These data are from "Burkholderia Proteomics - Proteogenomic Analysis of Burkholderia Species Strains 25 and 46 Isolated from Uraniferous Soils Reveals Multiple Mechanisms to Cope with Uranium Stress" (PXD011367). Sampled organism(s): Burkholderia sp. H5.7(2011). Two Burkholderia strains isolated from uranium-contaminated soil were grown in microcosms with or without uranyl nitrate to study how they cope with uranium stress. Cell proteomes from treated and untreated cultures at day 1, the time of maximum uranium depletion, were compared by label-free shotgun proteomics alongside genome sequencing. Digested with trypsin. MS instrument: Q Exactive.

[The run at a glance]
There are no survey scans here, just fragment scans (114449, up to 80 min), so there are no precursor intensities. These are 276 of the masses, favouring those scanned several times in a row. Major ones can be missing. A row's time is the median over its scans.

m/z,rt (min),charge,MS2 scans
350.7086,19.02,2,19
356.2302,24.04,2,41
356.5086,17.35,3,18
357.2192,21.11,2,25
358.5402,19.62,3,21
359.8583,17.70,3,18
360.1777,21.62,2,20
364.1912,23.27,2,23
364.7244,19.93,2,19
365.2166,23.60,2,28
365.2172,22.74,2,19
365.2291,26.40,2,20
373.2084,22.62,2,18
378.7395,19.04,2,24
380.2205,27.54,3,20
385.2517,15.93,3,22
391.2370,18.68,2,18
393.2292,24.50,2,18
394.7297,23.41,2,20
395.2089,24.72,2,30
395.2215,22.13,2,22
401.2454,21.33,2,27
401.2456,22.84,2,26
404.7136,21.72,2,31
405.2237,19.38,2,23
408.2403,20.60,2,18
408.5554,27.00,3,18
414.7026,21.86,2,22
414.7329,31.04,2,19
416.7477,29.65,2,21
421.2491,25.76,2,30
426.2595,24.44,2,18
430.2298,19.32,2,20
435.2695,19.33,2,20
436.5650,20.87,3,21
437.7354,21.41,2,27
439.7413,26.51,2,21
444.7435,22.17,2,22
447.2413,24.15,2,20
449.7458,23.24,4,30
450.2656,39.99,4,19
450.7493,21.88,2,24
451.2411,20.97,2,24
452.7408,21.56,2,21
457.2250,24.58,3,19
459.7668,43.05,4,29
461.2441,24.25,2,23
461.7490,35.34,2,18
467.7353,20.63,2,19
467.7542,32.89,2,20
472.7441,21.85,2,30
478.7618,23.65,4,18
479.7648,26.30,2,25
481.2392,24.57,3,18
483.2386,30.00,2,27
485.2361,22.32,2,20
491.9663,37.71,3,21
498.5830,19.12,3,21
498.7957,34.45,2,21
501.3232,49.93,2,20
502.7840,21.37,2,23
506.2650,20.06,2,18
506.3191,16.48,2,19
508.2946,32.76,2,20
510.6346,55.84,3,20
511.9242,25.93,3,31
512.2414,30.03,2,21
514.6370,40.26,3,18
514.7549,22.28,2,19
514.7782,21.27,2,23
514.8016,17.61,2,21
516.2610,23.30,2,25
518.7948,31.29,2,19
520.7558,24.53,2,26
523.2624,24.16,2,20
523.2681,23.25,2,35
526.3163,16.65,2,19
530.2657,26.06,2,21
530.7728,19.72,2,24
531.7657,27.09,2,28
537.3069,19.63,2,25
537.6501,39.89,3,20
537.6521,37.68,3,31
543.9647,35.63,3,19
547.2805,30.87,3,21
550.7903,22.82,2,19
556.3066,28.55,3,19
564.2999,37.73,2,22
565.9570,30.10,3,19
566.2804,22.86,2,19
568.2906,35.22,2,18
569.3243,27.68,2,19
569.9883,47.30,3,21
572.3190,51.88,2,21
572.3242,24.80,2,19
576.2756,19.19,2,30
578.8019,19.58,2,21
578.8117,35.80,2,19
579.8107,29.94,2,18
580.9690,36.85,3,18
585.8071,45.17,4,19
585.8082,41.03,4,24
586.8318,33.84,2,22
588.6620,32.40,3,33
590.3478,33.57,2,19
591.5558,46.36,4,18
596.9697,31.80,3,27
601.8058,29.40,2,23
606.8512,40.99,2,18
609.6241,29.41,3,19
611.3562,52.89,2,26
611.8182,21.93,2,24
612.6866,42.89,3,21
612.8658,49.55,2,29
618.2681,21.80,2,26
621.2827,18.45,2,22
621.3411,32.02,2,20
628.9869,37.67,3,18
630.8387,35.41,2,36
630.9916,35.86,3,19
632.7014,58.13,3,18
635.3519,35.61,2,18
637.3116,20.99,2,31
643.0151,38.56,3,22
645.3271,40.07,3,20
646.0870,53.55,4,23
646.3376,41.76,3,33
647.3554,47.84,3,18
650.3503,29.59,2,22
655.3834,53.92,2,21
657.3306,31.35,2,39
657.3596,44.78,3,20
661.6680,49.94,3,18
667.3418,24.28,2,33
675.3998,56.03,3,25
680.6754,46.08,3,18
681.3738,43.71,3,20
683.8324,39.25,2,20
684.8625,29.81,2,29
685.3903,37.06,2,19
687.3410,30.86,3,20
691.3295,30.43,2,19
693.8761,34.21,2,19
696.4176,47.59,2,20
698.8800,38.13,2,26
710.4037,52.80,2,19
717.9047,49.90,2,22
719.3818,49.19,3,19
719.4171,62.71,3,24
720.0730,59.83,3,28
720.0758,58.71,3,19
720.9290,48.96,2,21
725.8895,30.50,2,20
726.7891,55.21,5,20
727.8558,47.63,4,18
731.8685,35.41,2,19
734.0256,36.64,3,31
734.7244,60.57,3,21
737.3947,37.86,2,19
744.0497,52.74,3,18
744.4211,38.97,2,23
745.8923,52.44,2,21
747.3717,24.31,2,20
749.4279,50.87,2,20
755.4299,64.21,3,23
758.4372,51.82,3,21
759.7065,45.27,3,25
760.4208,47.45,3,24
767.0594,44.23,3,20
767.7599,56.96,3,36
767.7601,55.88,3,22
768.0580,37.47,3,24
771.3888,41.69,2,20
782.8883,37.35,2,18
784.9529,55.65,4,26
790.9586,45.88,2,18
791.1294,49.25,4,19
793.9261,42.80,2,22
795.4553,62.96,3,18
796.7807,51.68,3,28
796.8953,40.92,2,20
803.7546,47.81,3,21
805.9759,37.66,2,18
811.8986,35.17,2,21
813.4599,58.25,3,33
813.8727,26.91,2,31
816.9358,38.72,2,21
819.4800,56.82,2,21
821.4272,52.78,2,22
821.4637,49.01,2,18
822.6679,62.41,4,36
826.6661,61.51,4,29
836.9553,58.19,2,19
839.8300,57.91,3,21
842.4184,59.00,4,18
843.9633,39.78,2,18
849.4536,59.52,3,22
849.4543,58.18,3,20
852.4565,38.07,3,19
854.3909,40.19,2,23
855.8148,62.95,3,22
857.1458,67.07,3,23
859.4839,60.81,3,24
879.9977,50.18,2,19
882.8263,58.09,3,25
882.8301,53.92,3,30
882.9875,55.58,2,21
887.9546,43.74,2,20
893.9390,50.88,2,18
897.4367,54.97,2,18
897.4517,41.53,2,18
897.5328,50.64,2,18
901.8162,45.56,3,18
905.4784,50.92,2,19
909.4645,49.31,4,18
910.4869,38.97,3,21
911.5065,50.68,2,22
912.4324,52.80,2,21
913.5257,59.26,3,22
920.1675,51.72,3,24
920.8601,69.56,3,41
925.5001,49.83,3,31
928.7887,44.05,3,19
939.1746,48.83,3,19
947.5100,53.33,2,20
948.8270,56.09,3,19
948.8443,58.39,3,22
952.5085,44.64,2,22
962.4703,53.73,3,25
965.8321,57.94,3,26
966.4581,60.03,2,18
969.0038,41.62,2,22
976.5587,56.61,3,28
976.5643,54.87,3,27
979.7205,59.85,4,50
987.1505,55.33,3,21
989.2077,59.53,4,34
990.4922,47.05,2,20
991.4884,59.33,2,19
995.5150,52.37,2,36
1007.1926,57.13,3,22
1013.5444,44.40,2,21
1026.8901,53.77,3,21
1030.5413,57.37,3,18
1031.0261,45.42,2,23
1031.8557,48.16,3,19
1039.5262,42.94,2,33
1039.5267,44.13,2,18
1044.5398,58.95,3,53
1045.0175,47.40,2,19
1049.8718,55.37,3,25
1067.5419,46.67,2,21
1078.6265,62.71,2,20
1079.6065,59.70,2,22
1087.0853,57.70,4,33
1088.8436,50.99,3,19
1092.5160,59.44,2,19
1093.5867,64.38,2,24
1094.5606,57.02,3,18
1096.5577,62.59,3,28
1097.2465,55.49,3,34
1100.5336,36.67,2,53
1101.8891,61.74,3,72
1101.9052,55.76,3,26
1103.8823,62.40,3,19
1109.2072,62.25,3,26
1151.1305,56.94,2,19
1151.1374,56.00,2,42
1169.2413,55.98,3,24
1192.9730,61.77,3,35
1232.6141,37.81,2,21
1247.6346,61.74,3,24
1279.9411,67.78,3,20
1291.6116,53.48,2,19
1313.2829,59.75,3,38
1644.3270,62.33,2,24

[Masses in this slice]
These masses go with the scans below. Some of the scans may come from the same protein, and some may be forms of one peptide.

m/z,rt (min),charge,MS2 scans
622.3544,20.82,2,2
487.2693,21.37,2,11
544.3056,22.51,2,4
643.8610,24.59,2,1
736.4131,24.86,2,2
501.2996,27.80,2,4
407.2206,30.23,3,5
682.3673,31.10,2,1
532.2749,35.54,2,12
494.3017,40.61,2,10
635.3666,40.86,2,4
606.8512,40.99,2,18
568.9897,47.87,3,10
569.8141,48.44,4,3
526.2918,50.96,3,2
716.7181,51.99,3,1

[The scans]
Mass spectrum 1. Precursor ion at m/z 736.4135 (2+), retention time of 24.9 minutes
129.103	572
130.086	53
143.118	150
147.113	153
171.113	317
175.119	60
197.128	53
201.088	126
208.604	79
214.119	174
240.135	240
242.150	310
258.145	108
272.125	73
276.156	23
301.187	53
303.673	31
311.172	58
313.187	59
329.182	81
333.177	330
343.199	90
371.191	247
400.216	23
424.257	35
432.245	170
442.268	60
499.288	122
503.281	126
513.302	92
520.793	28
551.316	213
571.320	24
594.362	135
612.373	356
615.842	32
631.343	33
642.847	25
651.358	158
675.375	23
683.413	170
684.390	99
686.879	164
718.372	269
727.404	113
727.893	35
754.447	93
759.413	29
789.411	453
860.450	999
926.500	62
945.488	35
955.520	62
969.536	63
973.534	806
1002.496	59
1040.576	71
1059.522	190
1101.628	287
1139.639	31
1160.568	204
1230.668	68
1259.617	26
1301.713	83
Peak labels: 147.11 -> y1; 276.16 -> y2; 333.18 -> y3; 432.25 -> y4; 503.28 -> y5; 631.34 -> y6; 718.37 -> y7; 789.41 -> y8; 860.45 -> y9; 973.53 -> y10; 1101.63 -> y11; 551.32 -> y11++; 1230.67 -> y12; 615.84 -> y12++; 1301.71 -> y13; 651.36 -> y13++; 686.88 -> y14++; 171.11 -> b2; 242.15 -> b3; 371.19 -> b4; 499.29 -> b5; 612.37 -> b6; 683.41 -> b7; 754.45 -> b8; 969.54 -> b10; 1040.58 -> b11; 520.79 -> b11++; 1139.64 -> b12; 129.10 -> y1-H2O; 130.09 -> y1-NH3; 258.15 -> y2-H2O; 955.52 -> y10-H2O; 642.85 -> y13-NH3++; 594.36 -> b6-H2O; 143.12 -> a2; 343.20 -> a4; 727.40 -> p-H2O++; 727.89 -> p-NH3++; 201.09 -> internal AE; 272.13 -> internal AAE; 311.17 -> internal AEK-H2O; 329.18 -> internal AEK; 442.27 -> internal AEKL
Best candidate: VAAEKLAASQAVGEK
Est. probability: 0.99
Other possibilities: none
From: Large ribosomal subunit protein bL9 (rplI, A0A107EAY8, Burkholderia ubonensis)
Probably co-isolated: VNVTGGGETGQAGAVR (2+, m/z 736.88): 175.12 -> y1; 214.12 -> b2; 313.19 -> b3; 759.41 -> y8; 1002.50 -> y11; 1059.52 -> y12; 1160.57 -> y13

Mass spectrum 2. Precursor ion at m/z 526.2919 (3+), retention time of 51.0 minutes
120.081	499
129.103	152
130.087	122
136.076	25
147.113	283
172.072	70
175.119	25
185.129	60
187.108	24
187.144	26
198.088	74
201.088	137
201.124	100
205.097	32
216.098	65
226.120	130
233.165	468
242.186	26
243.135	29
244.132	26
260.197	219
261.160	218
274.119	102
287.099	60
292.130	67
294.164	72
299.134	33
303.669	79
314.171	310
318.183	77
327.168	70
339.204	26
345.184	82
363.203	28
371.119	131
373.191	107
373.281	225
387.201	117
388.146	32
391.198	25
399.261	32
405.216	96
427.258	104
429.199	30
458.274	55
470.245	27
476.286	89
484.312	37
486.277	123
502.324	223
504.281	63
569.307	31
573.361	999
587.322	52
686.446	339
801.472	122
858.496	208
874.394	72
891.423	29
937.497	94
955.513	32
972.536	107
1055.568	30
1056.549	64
Peak labels: -
Best candidate: unknown

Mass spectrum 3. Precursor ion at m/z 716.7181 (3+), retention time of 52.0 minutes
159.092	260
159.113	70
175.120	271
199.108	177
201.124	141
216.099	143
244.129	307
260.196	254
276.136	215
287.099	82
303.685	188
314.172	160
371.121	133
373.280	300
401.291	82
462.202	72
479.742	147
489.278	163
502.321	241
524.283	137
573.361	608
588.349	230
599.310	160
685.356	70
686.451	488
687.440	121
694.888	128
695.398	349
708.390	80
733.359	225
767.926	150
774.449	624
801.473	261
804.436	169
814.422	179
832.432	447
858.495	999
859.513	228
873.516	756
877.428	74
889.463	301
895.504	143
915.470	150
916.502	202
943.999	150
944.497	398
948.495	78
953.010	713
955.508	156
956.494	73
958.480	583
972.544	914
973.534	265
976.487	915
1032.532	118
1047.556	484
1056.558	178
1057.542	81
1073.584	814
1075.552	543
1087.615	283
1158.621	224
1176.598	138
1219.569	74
Peak labels: -
Best candidate: no confident match

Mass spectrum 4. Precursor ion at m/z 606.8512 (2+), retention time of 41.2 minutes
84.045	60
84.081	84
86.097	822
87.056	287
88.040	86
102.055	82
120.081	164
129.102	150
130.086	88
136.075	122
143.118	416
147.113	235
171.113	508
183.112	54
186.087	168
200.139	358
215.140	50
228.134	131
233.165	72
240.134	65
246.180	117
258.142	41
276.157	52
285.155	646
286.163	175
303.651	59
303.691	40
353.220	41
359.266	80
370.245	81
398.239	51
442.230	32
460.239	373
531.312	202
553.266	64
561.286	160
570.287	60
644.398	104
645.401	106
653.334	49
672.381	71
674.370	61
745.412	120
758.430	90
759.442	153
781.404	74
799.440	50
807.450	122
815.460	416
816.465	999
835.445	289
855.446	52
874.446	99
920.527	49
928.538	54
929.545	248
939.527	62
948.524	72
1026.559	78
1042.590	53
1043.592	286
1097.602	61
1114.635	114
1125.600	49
Peak labels: 147.11 -> y1; 246.18 -> y2; 359.27 -> y3; 531.31 -> y5; 644.40 -> y6; 815.46 -> y8; 928.54 -> y9; 1042.59 -> y10; 171.11 -> b2; 285.16 -> b3; 398.24 -> b4; 129.10 -> y1-H2O; 130.09 -> y1-NH3; 143.12 -> a2; 370.25 -> a4; 84.08 -> K-NH3 immonium; 86.10 -> L/I immonium; 87.06 -> N immonium; 88.04 -> D immonium
Best candidate: VANLGNLGDIVK
Est. probability: 0.99
Other possibilities: none
From: Large ribosomal subunit protein bL9 (rplI, A0A107EAY8, Burkholderia ubonensis)

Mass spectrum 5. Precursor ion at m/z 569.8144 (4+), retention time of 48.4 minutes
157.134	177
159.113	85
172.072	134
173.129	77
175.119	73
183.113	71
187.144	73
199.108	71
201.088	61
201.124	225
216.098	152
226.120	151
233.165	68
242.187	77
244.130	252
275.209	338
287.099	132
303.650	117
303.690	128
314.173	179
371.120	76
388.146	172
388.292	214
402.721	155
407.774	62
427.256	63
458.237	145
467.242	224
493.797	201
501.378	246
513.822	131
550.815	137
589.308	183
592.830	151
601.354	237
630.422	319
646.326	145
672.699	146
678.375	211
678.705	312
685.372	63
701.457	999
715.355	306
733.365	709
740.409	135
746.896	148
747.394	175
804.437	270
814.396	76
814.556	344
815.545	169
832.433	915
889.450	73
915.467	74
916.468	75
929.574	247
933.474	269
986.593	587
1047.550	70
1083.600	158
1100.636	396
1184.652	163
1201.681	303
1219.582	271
Peak labels: -
Best candidate: unidentified

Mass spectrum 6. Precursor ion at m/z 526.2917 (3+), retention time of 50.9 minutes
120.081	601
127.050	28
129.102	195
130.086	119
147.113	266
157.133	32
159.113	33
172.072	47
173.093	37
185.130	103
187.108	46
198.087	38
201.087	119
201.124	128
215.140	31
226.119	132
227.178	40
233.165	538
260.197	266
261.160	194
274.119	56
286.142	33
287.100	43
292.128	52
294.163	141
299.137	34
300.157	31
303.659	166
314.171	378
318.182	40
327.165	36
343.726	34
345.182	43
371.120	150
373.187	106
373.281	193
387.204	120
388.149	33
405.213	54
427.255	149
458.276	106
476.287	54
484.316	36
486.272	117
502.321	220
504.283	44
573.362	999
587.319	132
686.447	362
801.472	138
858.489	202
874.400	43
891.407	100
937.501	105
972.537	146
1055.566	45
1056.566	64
Peak labels: -
Best candidate: unassigned

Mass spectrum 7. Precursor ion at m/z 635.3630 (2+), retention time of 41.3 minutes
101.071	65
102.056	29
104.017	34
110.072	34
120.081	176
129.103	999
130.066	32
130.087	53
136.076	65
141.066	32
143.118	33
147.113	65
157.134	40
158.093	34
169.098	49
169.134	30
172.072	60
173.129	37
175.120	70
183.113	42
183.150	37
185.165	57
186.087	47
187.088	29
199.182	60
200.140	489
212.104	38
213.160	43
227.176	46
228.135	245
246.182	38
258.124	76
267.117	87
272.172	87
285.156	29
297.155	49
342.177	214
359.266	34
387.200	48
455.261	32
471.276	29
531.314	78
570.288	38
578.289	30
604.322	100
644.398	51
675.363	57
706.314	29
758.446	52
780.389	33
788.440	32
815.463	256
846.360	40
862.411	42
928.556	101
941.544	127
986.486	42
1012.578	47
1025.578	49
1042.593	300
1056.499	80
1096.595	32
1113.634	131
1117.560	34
Against scan 4, this peptide measures about 57.02 Da heavier. The peaks in common include scan 4's y1, y2, y3, y5, y6, y8, y9 and y10. Moved by the same mass: scan 4's b2 to 228.14, b3 to 342.18, b4 to 455.26.
Peak labels: 147.11 -> y1; 246.18 -> y2; 359.27 -> y3; 531.31 -> y5; 644.40 -> y6; 758.45 -> y7; 815.46 -> y8; 928.56 -> y9; 1042.59 -> y10; 1113.63 -> y11; 228.14 -> b2; 342.18 -> b3; 455.26 -> b4; 130.09 -> y1-NH3; 1096.60 -> y11-NH3; 129.10 -> a1; 200.14 -> a2; 158.09 -> internal AN-CO; 172.07 -> internal GN; 185.17 -> internal IV-CO; 186.09 -> internal AN; 213.16 -> internal IV; 285.16 -> internal NLG
Best candidate: (cam)-VANLGNLGDIVK
Est. probability: 0.85
Other possibilities: none
From: Large ribosomal subunit protein bL9 (rplI, A0A107EAY8, Burkholderia ubonensis)

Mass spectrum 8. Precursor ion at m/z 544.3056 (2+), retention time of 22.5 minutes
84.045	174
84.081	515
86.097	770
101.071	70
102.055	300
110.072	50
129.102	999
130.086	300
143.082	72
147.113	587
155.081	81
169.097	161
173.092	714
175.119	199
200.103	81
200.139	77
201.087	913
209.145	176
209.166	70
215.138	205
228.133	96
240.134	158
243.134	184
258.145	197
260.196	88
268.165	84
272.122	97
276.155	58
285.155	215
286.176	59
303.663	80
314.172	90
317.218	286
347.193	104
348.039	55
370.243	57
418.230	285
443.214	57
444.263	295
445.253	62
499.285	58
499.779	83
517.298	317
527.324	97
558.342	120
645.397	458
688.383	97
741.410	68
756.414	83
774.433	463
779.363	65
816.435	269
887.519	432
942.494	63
Peak labels: 147.11 -> y1; 276.16 -> y2; 347.19 -> y3; 418.23 -> y4; 517.30 -> y5; 645.40 -> y6; 774.43 -> y7; 887.52 -> y8; 444.26 -> y8++; 201.09 -> b2; 314.17 -> b3; 443.21 -> b4; 741.41 -> b7; 129.10 -> y1-H2O; 130.09 -> y1-NH3; 258.15 -> y2-H2O; 499.29 -> y5-H2O; 499.78 -> y9-H2O++; 173.09 -> a2; 286.18 -> a3; 143.08 -> internal AA; 215.14 -> internal EL-CO; 243.13 -> internal EL; 272.12 -> internal AAE; 370.24 -> internal KVAA; 84.05 -> E-H2O immonium; 84.08 -> K-NH3 immonium; 86.10 -> L/I immonium; 102.06 -> E immonium
Best candidate: AELEKVAAEK
Est. probability: 0.99
Other possibilities: none
From: Large ribosomal subunit protein bL9 (rplI, A0A107EAY8, Burkholderia ubonensis)

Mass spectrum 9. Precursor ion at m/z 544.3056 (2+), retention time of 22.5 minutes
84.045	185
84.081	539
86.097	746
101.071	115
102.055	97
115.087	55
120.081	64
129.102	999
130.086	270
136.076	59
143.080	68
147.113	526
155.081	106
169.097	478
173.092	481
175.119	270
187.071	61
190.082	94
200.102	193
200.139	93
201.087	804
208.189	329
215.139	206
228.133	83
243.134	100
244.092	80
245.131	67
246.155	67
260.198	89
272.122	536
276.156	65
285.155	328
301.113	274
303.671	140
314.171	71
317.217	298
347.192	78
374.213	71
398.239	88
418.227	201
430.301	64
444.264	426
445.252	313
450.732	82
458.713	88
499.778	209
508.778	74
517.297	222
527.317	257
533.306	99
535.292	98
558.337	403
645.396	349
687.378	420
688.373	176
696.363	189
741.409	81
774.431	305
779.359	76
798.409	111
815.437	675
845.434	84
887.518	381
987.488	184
The same precursor as scan 8 and at about the same time. The peaks in common include scan 8's y2, y3, y4, y5, y6, y7, y8 and y8++.
Peak labels: 147.11 -> y1; 276.16 -> y2; 347.19 -> y3; 418.23 -> y4; 517.30 -> y5; 645.40 -> y6; 774.43 -> y7; 887.52 -> y8; 444.26 -> y8++; 508.78 -> y9++; 201.09 -> b2; 314.17 -> b3; 741.41 -> b7; 129.10 -> y1-H2O; 130.09 -> y1-NH3; 499.78 -> y9-H2O++; 173.09 -> a2; 535.29 -> p-H2O++; 272.12 -> internal AAE; 84.05 -> E-H2O immonium; 84.08 -> K-NH3 immonium; 86.10 -> L/I immonium; 102.06 -> E immonium
Best candidate: AELEKVAAEK
Est. probability: 0.99
Other possibilities: none
From: Large ribosomal subunit protein bL9 (rplI, A0A107EAY8, Burkholderia ubonensis)

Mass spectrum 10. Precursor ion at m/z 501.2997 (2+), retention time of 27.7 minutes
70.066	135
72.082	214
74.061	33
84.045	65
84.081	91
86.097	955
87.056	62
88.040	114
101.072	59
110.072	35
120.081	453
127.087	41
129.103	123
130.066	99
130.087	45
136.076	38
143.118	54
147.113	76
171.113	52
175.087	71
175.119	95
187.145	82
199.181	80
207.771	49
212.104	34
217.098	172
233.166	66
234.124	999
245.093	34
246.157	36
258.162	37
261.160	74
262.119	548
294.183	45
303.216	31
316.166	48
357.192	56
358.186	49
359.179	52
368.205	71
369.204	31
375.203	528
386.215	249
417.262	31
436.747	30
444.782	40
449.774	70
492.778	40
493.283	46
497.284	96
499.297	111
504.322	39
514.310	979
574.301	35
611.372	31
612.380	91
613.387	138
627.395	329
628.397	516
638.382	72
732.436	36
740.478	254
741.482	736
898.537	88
Peak labels: 147.11 -> y1; 303.22 -> y2; 417.26 -> y3; 514.31 -> y4; 627.40 -> y5; 740.48 -> y6; 262.12 -> b2; 375.20 -> b3; 129.10 -> y1-H2O; 130.09 -> y1-NH3; 497.28 -> y4-NH3; 245.09 -> b2-NH3; 357.19 -> b3-H2O; 87.06 -> a1; 234.12 -> a2; 212.10 -> internal PN; 233.17 -> internal FL-CO; 261.16 -> internal FL; 368.21 -> internal PNR; 70.07 -> P immonium; 84.08 -> K-NH3 immonium; 86.10 -> L/I immonium; 120.08 -> F immonium
Best candidate: NFLIPNRK
Est. probability: 0.99
Other possibilities: none
From: Large ribosomal subunit protein bL9 (rplI, A0A107EAY8, Burkholderia ubonensis)

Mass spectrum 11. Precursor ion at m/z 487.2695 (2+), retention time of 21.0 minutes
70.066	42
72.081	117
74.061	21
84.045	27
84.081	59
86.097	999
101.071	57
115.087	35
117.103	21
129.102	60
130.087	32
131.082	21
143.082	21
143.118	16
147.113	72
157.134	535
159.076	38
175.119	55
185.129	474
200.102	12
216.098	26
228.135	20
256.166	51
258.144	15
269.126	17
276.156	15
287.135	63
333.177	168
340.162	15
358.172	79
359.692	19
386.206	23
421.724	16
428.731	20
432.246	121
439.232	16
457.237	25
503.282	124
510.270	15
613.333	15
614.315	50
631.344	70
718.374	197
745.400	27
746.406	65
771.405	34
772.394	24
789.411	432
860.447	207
Against scan 1, this peptide measures about 498.29 Da lighter. Recurring here: that scan's y2, y3, y4, y5, y6, y7, y8 and y9. Shifted by that mass: that scan's b7 to 185.13 (b2 here), b8 to 256.17 (b3 here).
Peak labels: 147.11 -> y1; 276.16 -> y2; 333.18 -> y3; 432.25 -> y4; 503.28 -> y5; 631.34 -> y6; 718.37 -> y7; 359.69 -> y7++; 789.41 -> y8; 860.45 -> y9; 185.13 -> b2; 256.17 -> b3; 129.10 -> y1-H2O; 130.09 -> y1-NH3; 258.14 -> y2-H2O; 613.33 -> y6-H2O; 614.32 -> y6-NH3; 771.41 -> y8-H2O; 386.21 -> y8-H2O++; 421.72 -> y9-H2O++; 157.13 -> a2; 115.09 -> internal AA-CO; 131.08 -> internal AS-CO; 143.08 -> internal AA; 159.08 -> internal AS; 200.10 -> internal QA; 216.10 -> internal SQ; 228.14 -> internal AVG; 269.13 -> internal ASQ-H2O; 287.14 -> internal ASQ; 358.17 -> internal AASQ; 72.08 -> V immonium; 84.05 -> E-H2O immonium; 84.08 -> K-NH3 immonium; 86.10 -> L/I immonium; 101.07 -> Q immonium
Best candidate: LAASQAVGEK
Est. probability: 0.99
Other possibilities: none
From: Large ribosomal subunit protein bL9 (rplI, A0A107EAY8, Burkholderia ubonensis)

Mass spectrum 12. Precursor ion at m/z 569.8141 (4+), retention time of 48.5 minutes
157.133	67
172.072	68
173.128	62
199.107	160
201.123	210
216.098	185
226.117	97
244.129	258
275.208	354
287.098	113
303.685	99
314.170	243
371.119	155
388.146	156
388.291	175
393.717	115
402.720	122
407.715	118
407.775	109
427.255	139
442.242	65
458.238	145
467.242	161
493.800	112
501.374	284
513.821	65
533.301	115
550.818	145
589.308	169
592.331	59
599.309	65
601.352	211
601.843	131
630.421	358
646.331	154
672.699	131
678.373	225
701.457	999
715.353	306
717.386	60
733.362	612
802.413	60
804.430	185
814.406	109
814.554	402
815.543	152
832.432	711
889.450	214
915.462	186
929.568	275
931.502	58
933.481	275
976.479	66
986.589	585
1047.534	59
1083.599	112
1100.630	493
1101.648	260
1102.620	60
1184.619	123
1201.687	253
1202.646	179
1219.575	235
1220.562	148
Peak labels: -
Best candidate: no peptide assigned

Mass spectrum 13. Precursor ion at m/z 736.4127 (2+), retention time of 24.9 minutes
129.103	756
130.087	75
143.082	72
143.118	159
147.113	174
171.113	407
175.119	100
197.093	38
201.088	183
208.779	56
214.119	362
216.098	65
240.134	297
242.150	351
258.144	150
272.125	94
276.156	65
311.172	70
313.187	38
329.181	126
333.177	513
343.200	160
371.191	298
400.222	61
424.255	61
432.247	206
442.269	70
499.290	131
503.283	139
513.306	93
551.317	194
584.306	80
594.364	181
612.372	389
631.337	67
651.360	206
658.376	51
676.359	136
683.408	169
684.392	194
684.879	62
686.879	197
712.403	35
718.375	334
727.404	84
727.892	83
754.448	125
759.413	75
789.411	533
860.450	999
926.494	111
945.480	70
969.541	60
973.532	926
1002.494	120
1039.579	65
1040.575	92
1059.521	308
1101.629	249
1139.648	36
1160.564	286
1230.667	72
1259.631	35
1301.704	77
Same precursor as scan 1 and at about the same time. Shared peaks include that scan's y9, y10, y11, y11++, y12, y13, y13++ and y14++.
Peak labels: 147.11 -> y1; 276.16 -> y2; 333.18 -> y3; 432.25 -> y4; 503.28 -> y5; 631.34 -> y6; 718.38 -> y7; 789.41 -> y8; 860.45 -> y9; 973.53 -> y10; 1101.63 -> y11; 551.32 -> y11++; 1230.67 -> y12; 1301.70 -> y13; 651.36 -> y13++; 686.88 -> y14++; 171.11 -> b2; 242.15 -> b3; 371.19 -> b4; 499.29 -> b5; 612.37 -> b6; 683.41 -> b7; 754.45 -> b8; 969.54 -> b10; 1040.58 -> b11; 1139.65 -> b12; 129.10 -> y1-H2O; 130.09 -> y1-NH3; 258.14 -> y2-H2O; 594.36 -> b6-H2O; 143.12 -> a2; 343.20 -> a4; 727.40 -> p-H2O++; 727.89 -> p-NH3++; 143.08 -> internal AA; 201.09 -> internal AE; 216.10 -> internal SQ; 272.13 -> internal AAE; 311.17 -> internal AEK-H2O; 329.18 -> internal AEK; 400.22 -> internal AAEK; 442.27 -> internal AEKL
Best candidate: VAAEKLAASQAVGEK
Est. probability: 0.99
Other possibilities: none
From: Large ribosomal subunit protein bL9 (rplI, A0A107EAY8, Burkholderia ubonensis)
Probably co-isolated: VNVTGGGETGQAGAVR (2+, m/z 736.88): 175.12 -> y1; 214.12 -> b2; 313.19 -> b3; 759.41 -> y8; 945.48 -> y10; 1002.49 -> y11; 1059.52 -> y12; 1160.56 -> y13; 1259.63 -> y14

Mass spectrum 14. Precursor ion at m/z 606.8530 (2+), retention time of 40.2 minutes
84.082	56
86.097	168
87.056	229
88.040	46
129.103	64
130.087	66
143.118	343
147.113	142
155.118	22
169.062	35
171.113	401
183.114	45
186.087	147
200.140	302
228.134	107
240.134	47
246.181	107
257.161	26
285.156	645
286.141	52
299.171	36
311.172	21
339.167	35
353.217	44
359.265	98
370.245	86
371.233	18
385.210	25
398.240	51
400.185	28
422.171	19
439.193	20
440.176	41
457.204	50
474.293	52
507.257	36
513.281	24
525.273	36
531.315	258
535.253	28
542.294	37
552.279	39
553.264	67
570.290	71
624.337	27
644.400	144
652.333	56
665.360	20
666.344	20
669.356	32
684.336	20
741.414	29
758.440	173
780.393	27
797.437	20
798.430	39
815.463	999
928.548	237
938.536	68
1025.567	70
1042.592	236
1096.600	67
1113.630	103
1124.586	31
Same precursor as scan 4. The peaks in common include that scan's y1, y2, y3, y5, y6, y8, y9 and y10.
Peak labels: 147.11 -> y1; 246.18 -> y2; 359.27 -> y3; 474.29 -> y4; 531.32 -> y5; 644.40 -> y6; 758.44 -> y7; 815.46 -> y8; 928.55 -> y9; 1042.59 -> y10; 1113.63 -> y11; 171.11 -> b2; 285.16 -> b3; 398.24 -> b4; 129.10 -> y1-H2O; 130.09 -> y1-NH3; 741.41 -> y7-NH3; 798.43 -> y8-NH3; 1025.57 -> y10-NH3; 513.28 -> y10-NH3++; 1096.60 -> y11-NH3; 552.28 -> b6-NH3; 665.36 -> b7-NH3; 143.12 -> a2; 257.16 -> a3; 370.25 -> a4; 186.09 -> internal AN; 200.14 -> internal NL-CO; 228.13 -> internal NL; 286.14 -> internal LGD; 299.17 -> internal ANL; 385.21 -> internal GDIV; 400.19 -> internal NLGD; 84.08 -> K-NH3 immonium; 86.10 -> L/I immonium; 87.06 -> N immonium; 88.04 -> D immonium
Best candidate: VANLGNLGDIVK
Est. probability: 0.99
Other possibilities: none
From: Large ribosomal subunit protein bL9 (rplI, A0A107EAY8, Burkholderia ubonensis)

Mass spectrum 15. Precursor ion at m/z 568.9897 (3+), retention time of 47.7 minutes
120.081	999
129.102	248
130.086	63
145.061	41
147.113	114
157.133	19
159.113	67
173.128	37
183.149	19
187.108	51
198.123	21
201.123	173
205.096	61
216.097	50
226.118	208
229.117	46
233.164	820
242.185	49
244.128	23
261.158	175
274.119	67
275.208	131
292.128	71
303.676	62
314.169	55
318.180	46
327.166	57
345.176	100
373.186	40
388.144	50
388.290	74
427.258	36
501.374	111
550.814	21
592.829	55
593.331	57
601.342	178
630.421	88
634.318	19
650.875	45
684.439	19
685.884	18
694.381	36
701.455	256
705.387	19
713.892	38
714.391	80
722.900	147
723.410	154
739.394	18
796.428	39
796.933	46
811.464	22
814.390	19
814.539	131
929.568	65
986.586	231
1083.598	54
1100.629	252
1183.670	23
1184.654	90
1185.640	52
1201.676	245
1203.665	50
Peak labels: -
Best candidate: none found

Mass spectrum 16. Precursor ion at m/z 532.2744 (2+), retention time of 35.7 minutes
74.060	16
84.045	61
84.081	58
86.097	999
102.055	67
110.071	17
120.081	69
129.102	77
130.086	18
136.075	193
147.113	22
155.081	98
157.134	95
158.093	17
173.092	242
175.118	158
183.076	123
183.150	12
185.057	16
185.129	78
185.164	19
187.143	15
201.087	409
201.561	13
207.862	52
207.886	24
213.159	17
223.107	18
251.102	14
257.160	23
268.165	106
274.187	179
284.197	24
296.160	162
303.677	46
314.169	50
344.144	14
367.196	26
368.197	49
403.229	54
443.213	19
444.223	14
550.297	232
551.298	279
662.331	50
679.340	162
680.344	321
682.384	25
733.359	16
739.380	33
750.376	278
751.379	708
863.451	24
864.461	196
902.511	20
Peak labels: 175.12 -> y1; 274.19 -> y2; 403.23 -> y3; 550.30 -> y4; 679.34 -> y5; 750.38 -> y6; 201.09 -> b2; 314.17 -> b3; 158.09 -> y1-NH3; 257.16 -> y2-NH3; 183.08 -> b2-H2O; 296.16 -> b3-H2O; 367.20 -> b4-H2O; 102.06 -> a1; 173.09 -> a2; 157.13 -> internal AI-CO; 185.13 -> internal AI; 84.05 -> E-H2O immonium; 86.10 -> L/I immonium; 120.08 -> F immonium
Best candidate: EAIAEFEVR
Est. probability: 0.99
Other possibilities: none
From: Large ribosomal subunit protein bL9 (rplI, A0A107EAY8, Burkholderia ubonensis)

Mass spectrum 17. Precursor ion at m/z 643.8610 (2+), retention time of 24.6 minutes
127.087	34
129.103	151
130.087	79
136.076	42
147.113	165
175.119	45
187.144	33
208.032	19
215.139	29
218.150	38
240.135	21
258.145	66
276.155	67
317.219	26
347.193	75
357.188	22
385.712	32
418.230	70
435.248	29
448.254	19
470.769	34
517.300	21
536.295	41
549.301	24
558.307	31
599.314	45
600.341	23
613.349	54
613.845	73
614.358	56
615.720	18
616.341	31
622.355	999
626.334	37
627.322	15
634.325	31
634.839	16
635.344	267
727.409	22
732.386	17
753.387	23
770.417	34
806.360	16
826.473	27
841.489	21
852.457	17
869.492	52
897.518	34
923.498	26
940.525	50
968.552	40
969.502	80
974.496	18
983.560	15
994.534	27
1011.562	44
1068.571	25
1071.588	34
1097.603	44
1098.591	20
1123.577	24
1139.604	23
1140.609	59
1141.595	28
Against scan 8, the neutral mass is about 199.11 Da heavier. The peaks in common include that scan's y1, y2, y3, y4 and y5. Shifted by that mass: scan 8's b7 to 940.53 (b8 here).
Peak labels: 147.11 -> y1; 276.16 -> y2; 347.19 -> y3; 418.23 -> y4; 517.30 -> y5; 357.19 -> b3; 599.31 -> b5; 770.42 -> b6; 385.71 -> b6++; 869.49 -> b7; 435.25 -> b7++; 940.53 -> b8; 470.77 -> b8++; 1011.56 -> b9; 1140.61 -> b10; 129.10 -> y1-H2O; 130.09 -> y1-NH3; 258.15 -> y2-H2O; 753.39 -> b6-NH3; 852.46 -> b7-NH3; 923.50 -> b8-NH3; 994.53 -> b9-NH3; 1123.58 -> b10-NH3; 841.49 -> a7; 983.56 -> a9; 635.34 -> p-NH3++
Best candidate: RAELEK(carb)VAAEK
Est. probability: 0.90
Other possibilities: none
From: Large ribosomal subunit protein bL9 (rplI, A0A107EAY8, Burkholderia ubonensis)

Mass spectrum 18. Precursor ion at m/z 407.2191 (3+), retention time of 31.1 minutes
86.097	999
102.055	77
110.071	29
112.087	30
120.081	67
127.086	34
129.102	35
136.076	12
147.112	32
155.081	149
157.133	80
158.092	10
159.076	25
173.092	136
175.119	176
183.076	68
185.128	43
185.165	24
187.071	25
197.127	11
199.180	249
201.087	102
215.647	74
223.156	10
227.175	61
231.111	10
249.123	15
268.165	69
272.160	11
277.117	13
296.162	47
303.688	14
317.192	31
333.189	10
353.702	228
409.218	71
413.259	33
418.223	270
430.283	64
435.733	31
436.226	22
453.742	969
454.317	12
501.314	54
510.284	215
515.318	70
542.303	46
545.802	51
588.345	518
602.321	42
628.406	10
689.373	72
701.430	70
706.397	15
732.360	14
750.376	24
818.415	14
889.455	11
Relative to scan 16, this peptide measures about 156.10 Da heavier. The peaks in common include that scan's b2 and y1. Shifted by that mass: scan 16's y2 to 430.28 (y3 here), y4 to 706.40 (y5 here).
Peak labels: 175.12 -> y1; 430.28 -> y3; 215.65 -> y3++; 706.40 -> y5; 353.70 -> y5++; 418.22 -> y6++; 453.74 -> y7++; 510.28 -> y8++; 545.80 -> y9++; 201.09 -> b2; 158.09 -> y1-NH3; 413.26 -> y3-NH3; 542.30 -> y4-NH3; 689.37 -> y5-NH3; 818.42 -> y6-NH3; 409.22 -> y6-H2O++; 889.46 -> y7-NH3; 183.08 -> b2-H2O; 296.16 -> b3-H2O; 102.06 -> a1; 173.09 -> a2; 157.13 -> internal AI-CO; 185.13 -> internal AI; 249.12 -> internal EF-CO; 277.12 -> internal EF; 86.10 -> L/I immonium; 112.09 -> R-NH3 immonium; 120.08 -> F immonium
Best candidate: EAIAEFEVRR
Est. probability: 0.99
Other possibilities: none
From: Large ribosomal subunit protein bL9 (rplI, A0A107EAY8, Burkholderia ubonensis)

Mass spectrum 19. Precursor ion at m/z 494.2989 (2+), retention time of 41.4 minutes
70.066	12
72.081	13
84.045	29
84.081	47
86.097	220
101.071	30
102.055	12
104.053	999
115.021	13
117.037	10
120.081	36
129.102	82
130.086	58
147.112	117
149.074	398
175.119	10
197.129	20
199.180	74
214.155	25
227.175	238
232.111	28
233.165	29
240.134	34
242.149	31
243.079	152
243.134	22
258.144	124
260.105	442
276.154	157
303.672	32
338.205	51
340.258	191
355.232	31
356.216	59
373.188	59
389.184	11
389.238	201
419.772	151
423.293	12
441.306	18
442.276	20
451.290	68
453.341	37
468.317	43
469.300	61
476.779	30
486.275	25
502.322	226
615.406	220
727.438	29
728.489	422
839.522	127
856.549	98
Peak labels: 147.11 -> y1; 276.15 -> y2; 389.24 -> y3; 502.32 -> y4; 615.41 -> y5; 728.49 -> y6; 856.55 -> y7; 260.11 -> b2; 373.19 -> b3; 486.28 -> b4; 129.10 -> y1-H2O; 130.09 -> y1-NH3; 258.14 -> y2-H2O; 839.52 -> y7-NH3; 419.77 -> y7-H2O++; 243.08 -> b2-NH3; 232.11 -> a2; 199.18 -> internal II-CO; 214.16 -> internal QI-CO; 227.18 -> internal II; 242.15 -> internal QI; 243.13 -> internal LE; 338.21 -> internal LLE-H2O; 340.26 -> internal IIL; 355.23 -> internal QII; 356.22 -> internal LLE; 453.34 -> internal IILL; 468.32 -> internal QIIL; 469.30 -> internal ILLE; 84.05 -> E-H2O immonium; 84.08 -> K-NH3 immonium; 86.10 -> L/I immonium; 101.07 -> Q immonium; 102.06 -> E immonium; 104.05 -> M immonium
Best candidate: MQIILLEK
Est. probability: 0.99
Other possibilities: none
From: Large ribosomal subunit protein bL9 (rplI, A0A107EAY8, Burkholderia ubonensis)

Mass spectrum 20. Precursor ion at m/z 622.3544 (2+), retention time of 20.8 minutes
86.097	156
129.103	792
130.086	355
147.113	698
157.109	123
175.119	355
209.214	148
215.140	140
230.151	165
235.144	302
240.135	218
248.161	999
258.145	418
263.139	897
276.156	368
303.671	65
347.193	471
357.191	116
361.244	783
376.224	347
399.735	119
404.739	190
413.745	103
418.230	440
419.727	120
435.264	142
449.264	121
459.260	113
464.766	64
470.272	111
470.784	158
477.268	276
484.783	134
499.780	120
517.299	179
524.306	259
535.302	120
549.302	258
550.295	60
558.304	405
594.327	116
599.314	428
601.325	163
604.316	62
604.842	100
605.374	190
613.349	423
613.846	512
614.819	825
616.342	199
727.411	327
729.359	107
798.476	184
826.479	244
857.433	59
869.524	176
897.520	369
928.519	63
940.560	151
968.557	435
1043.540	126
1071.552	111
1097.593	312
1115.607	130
Relative to scan 17, the neutral mass is about 43.01 Da lighter. Recurring here: that scan's b3, b5, y1, y2, y3, y4 and y5. Shifted by that mass, divided by the ion's charge: that scan's b6 to 727.41, b7 to 826.48, b7++ to 413.75, b8 to 897.52, b8++ to 449.26.
Peak labels: 147.11 -> y1; 276.16 -> y2; 347.19 -> y3; 418.23 -> y4; 517.30 -> y5; 357.19 -> b3; 470.27 -> b4; 599.31 -> b5; 727.41 -> b6; 826.48 -> b7; 413.75 -> b7++; 897.52 -> b8; 449.26 -> b8++; 968.56 -> b9; 484.78 -> b9++; 1097.59 -> b10; 549.30 -> b10++; 129.10 -> y1-H2O; 130.09 -> y1-NH3; 258.15 -> y2-H2O; 435.26 -> y8-H2O++; 499.78 -> y9-H2O++; 535.30 -> y10-H2O++; 404.74 -> b7-H2O++; 869.52 -> a8; 940.56 -> a9; 613.35 -> p-H2O++; 613.85 -> p-NH3++; 86.10 -> L/I immonium
Best candidate: RAELEKVAAEK
Est. probability: 0.99
Other possibilities: none
From: Large ribosomal subunit protein bL9 (rplI, A0A107EAY8, Burkholderia ubonensis)

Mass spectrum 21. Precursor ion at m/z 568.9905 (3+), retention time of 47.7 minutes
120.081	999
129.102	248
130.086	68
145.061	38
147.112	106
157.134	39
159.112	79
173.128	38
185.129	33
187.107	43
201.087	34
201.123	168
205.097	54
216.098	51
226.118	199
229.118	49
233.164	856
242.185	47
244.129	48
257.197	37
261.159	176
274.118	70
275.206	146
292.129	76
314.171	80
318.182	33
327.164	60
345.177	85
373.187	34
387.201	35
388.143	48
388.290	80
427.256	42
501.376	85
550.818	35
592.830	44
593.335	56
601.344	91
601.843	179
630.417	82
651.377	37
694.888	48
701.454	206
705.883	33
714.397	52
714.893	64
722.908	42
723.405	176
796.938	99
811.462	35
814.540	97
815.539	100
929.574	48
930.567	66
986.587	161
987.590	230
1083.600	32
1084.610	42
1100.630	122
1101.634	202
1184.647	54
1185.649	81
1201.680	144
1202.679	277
Peak labels: -
Best candidate: none found

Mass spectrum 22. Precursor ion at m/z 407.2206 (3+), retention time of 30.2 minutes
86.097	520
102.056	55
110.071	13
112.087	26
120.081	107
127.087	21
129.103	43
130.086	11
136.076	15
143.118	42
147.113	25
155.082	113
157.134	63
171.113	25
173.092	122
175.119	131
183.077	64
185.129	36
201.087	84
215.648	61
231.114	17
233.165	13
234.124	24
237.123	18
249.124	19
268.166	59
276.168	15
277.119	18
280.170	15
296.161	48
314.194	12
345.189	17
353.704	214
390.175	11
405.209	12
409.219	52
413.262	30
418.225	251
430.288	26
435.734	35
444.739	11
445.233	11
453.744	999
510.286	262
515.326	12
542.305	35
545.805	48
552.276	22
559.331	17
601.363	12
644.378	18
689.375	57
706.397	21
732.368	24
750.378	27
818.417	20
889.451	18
The same precursor as scan 18. Shared peaks include that scan's y3, y3++, y5, y5++, y6++, y7++, y8++ and y9++.
Peak labels: 175.12 -> y1; 430.29 -> y3; 215.65 -> y3++; 559.33 -> y4; 280.17 -> y4++; 706.40 -> y5; 353.70 -> y5++; 418.23 -> y6++; 453.74 -> y7++; 510.29 -> y8++; 545.81 -> y9++; 201.09 -> b2; 314.19 -> y2-NH3; 413.26 -> y3-NH3; 542.31 -> y4-NH3; 689.38 -> y5-NH3; 345.19 -> y5-NH3++; 818.42 -> y6-NH3; 409.22 -> y6-H2O++; 889.45 -> y7-NH3; 444.74 -> y7-H2O++; 445.23 -> y7-NH3++; 183.08 -> b2-H2O; 296.16 -> b3-H2O; 102.06 -> a1; 173.09 -> a2; 157.13 -> internal AI-CO; 185.13 -> internal AI; 249.12 -> internal EF-CO; 277.12 -> internal EF; 86.10 -> L/I immonium; 112.09 -> R-NH3 immonium; 120.08 -> F immonium
Best candidate: EAIAEFEVRR
Est. probability: 0.99
Other possibilities: none
From: Large ribosomal subunit protein bL9 (rplI, A0A107EAY8, Burkholderia ubonensis)

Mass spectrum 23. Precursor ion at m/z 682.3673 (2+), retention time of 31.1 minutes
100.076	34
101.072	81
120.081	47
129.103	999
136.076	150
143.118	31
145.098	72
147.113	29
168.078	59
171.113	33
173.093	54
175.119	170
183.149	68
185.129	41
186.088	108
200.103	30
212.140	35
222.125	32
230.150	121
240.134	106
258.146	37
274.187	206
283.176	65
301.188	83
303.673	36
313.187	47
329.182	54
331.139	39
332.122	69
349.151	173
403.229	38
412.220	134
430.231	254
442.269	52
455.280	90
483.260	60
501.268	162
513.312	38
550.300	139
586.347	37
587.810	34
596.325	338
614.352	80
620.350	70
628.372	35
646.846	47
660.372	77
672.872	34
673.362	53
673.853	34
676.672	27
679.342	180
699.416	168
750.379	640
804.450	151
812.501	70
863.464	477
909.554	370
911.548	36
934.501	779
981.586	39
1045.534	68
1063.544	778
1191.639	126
Relative to scan 16, this peptide measures about 300.19 Da heavier. Recurring here: scan 16's y1, y2, y3, y4, y5 and y6. Moved by the same mass: that scan's b2 to 501.27 (b5 here), b3 to 614.35 (b6 here).
Peak labels: 175.12 -> y1; 274.19 -> y2; 403.23 -> y3; 550.30 -> y4; 679.34 -> y5; 750.38 -> y6; 863.46 -> y7; 934.50 -> y8; 1063.54 -> y9; 1191.64 -> y10; 596.33 -> y10++; 646.85 -> y11++; 173.09 -> b2; 301.19 -> b3; 430.23 -> b4; 501.27 -> b5; 614.35 -> b6; 1045.53 -> y9-H2O; 587.81 -> y10-NH3++; 283.18 -> b3-H2O; 412.22 -> b4-H2O; 483.26 -> b5-H2O; 145.10 -> a2; 673.36 -> p-H2O++; 673.85 -> p-NH3++; 185.13 -> internal AI; 212.14 -> internal TK-H2O; 230.15 -> internal TK; 240.13 -> internal KE-H2O; 258.15 -> internal KE; 329.18 -> internal KEA; 442.27 -> internal KEAI; 120.08 -> F immonium
Best candidate: ATKEAIAEFEVR
Est. probability: 0.99
Other possibilities: none
From: Large ribosomal subunit protein bL9 (rplI, A0A107EAY8, Burkholderia ubonensis)

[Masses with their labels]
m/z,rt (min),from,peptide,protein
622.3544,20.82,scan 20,RAELEKVAAEK,rplI
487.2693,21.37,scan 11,LAASQAVGEK,rplI
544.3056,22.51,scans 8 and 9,AELEKVAAEK,rplI
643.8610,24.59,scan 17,RAELEK(carb)VAAEK,rplI
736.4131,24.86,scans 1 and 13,VAAEKLAASQAVGEK,rplI
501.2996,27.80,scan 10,NFLIPNRK,rplI
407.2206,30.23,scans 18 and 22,EAIAEFEVRR,rplI
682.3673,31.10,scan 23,ATKEAIAEFEVR,rplI
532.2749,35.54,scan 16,EAIAEFEVR,rplI
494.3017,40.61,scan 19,MQIILLEK,rplI
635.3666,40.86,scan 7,(cam)-VANLGNLGDIVK,rplI
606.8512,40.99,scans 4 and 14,VANLGNLGDIVK,rplI
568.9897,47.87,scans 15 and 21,unknown,-
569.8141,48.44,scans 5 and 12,unknown,-
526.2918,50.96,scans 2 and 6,unknown,-
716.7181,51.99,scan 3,unknown,-

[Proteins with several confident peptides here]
- Scans 1, 4, 7, 8, 9, 10, 11, 13, 14, 16, 17, 18, 19, 20, 22 and 23: 10 peptides of Large ribosomal subunit protein bL9 (rplI, A0A107EAY8, Burkholderia ubonensis). These scans cover residues 1-20, 28-35 and 39-71 of its 150 residues.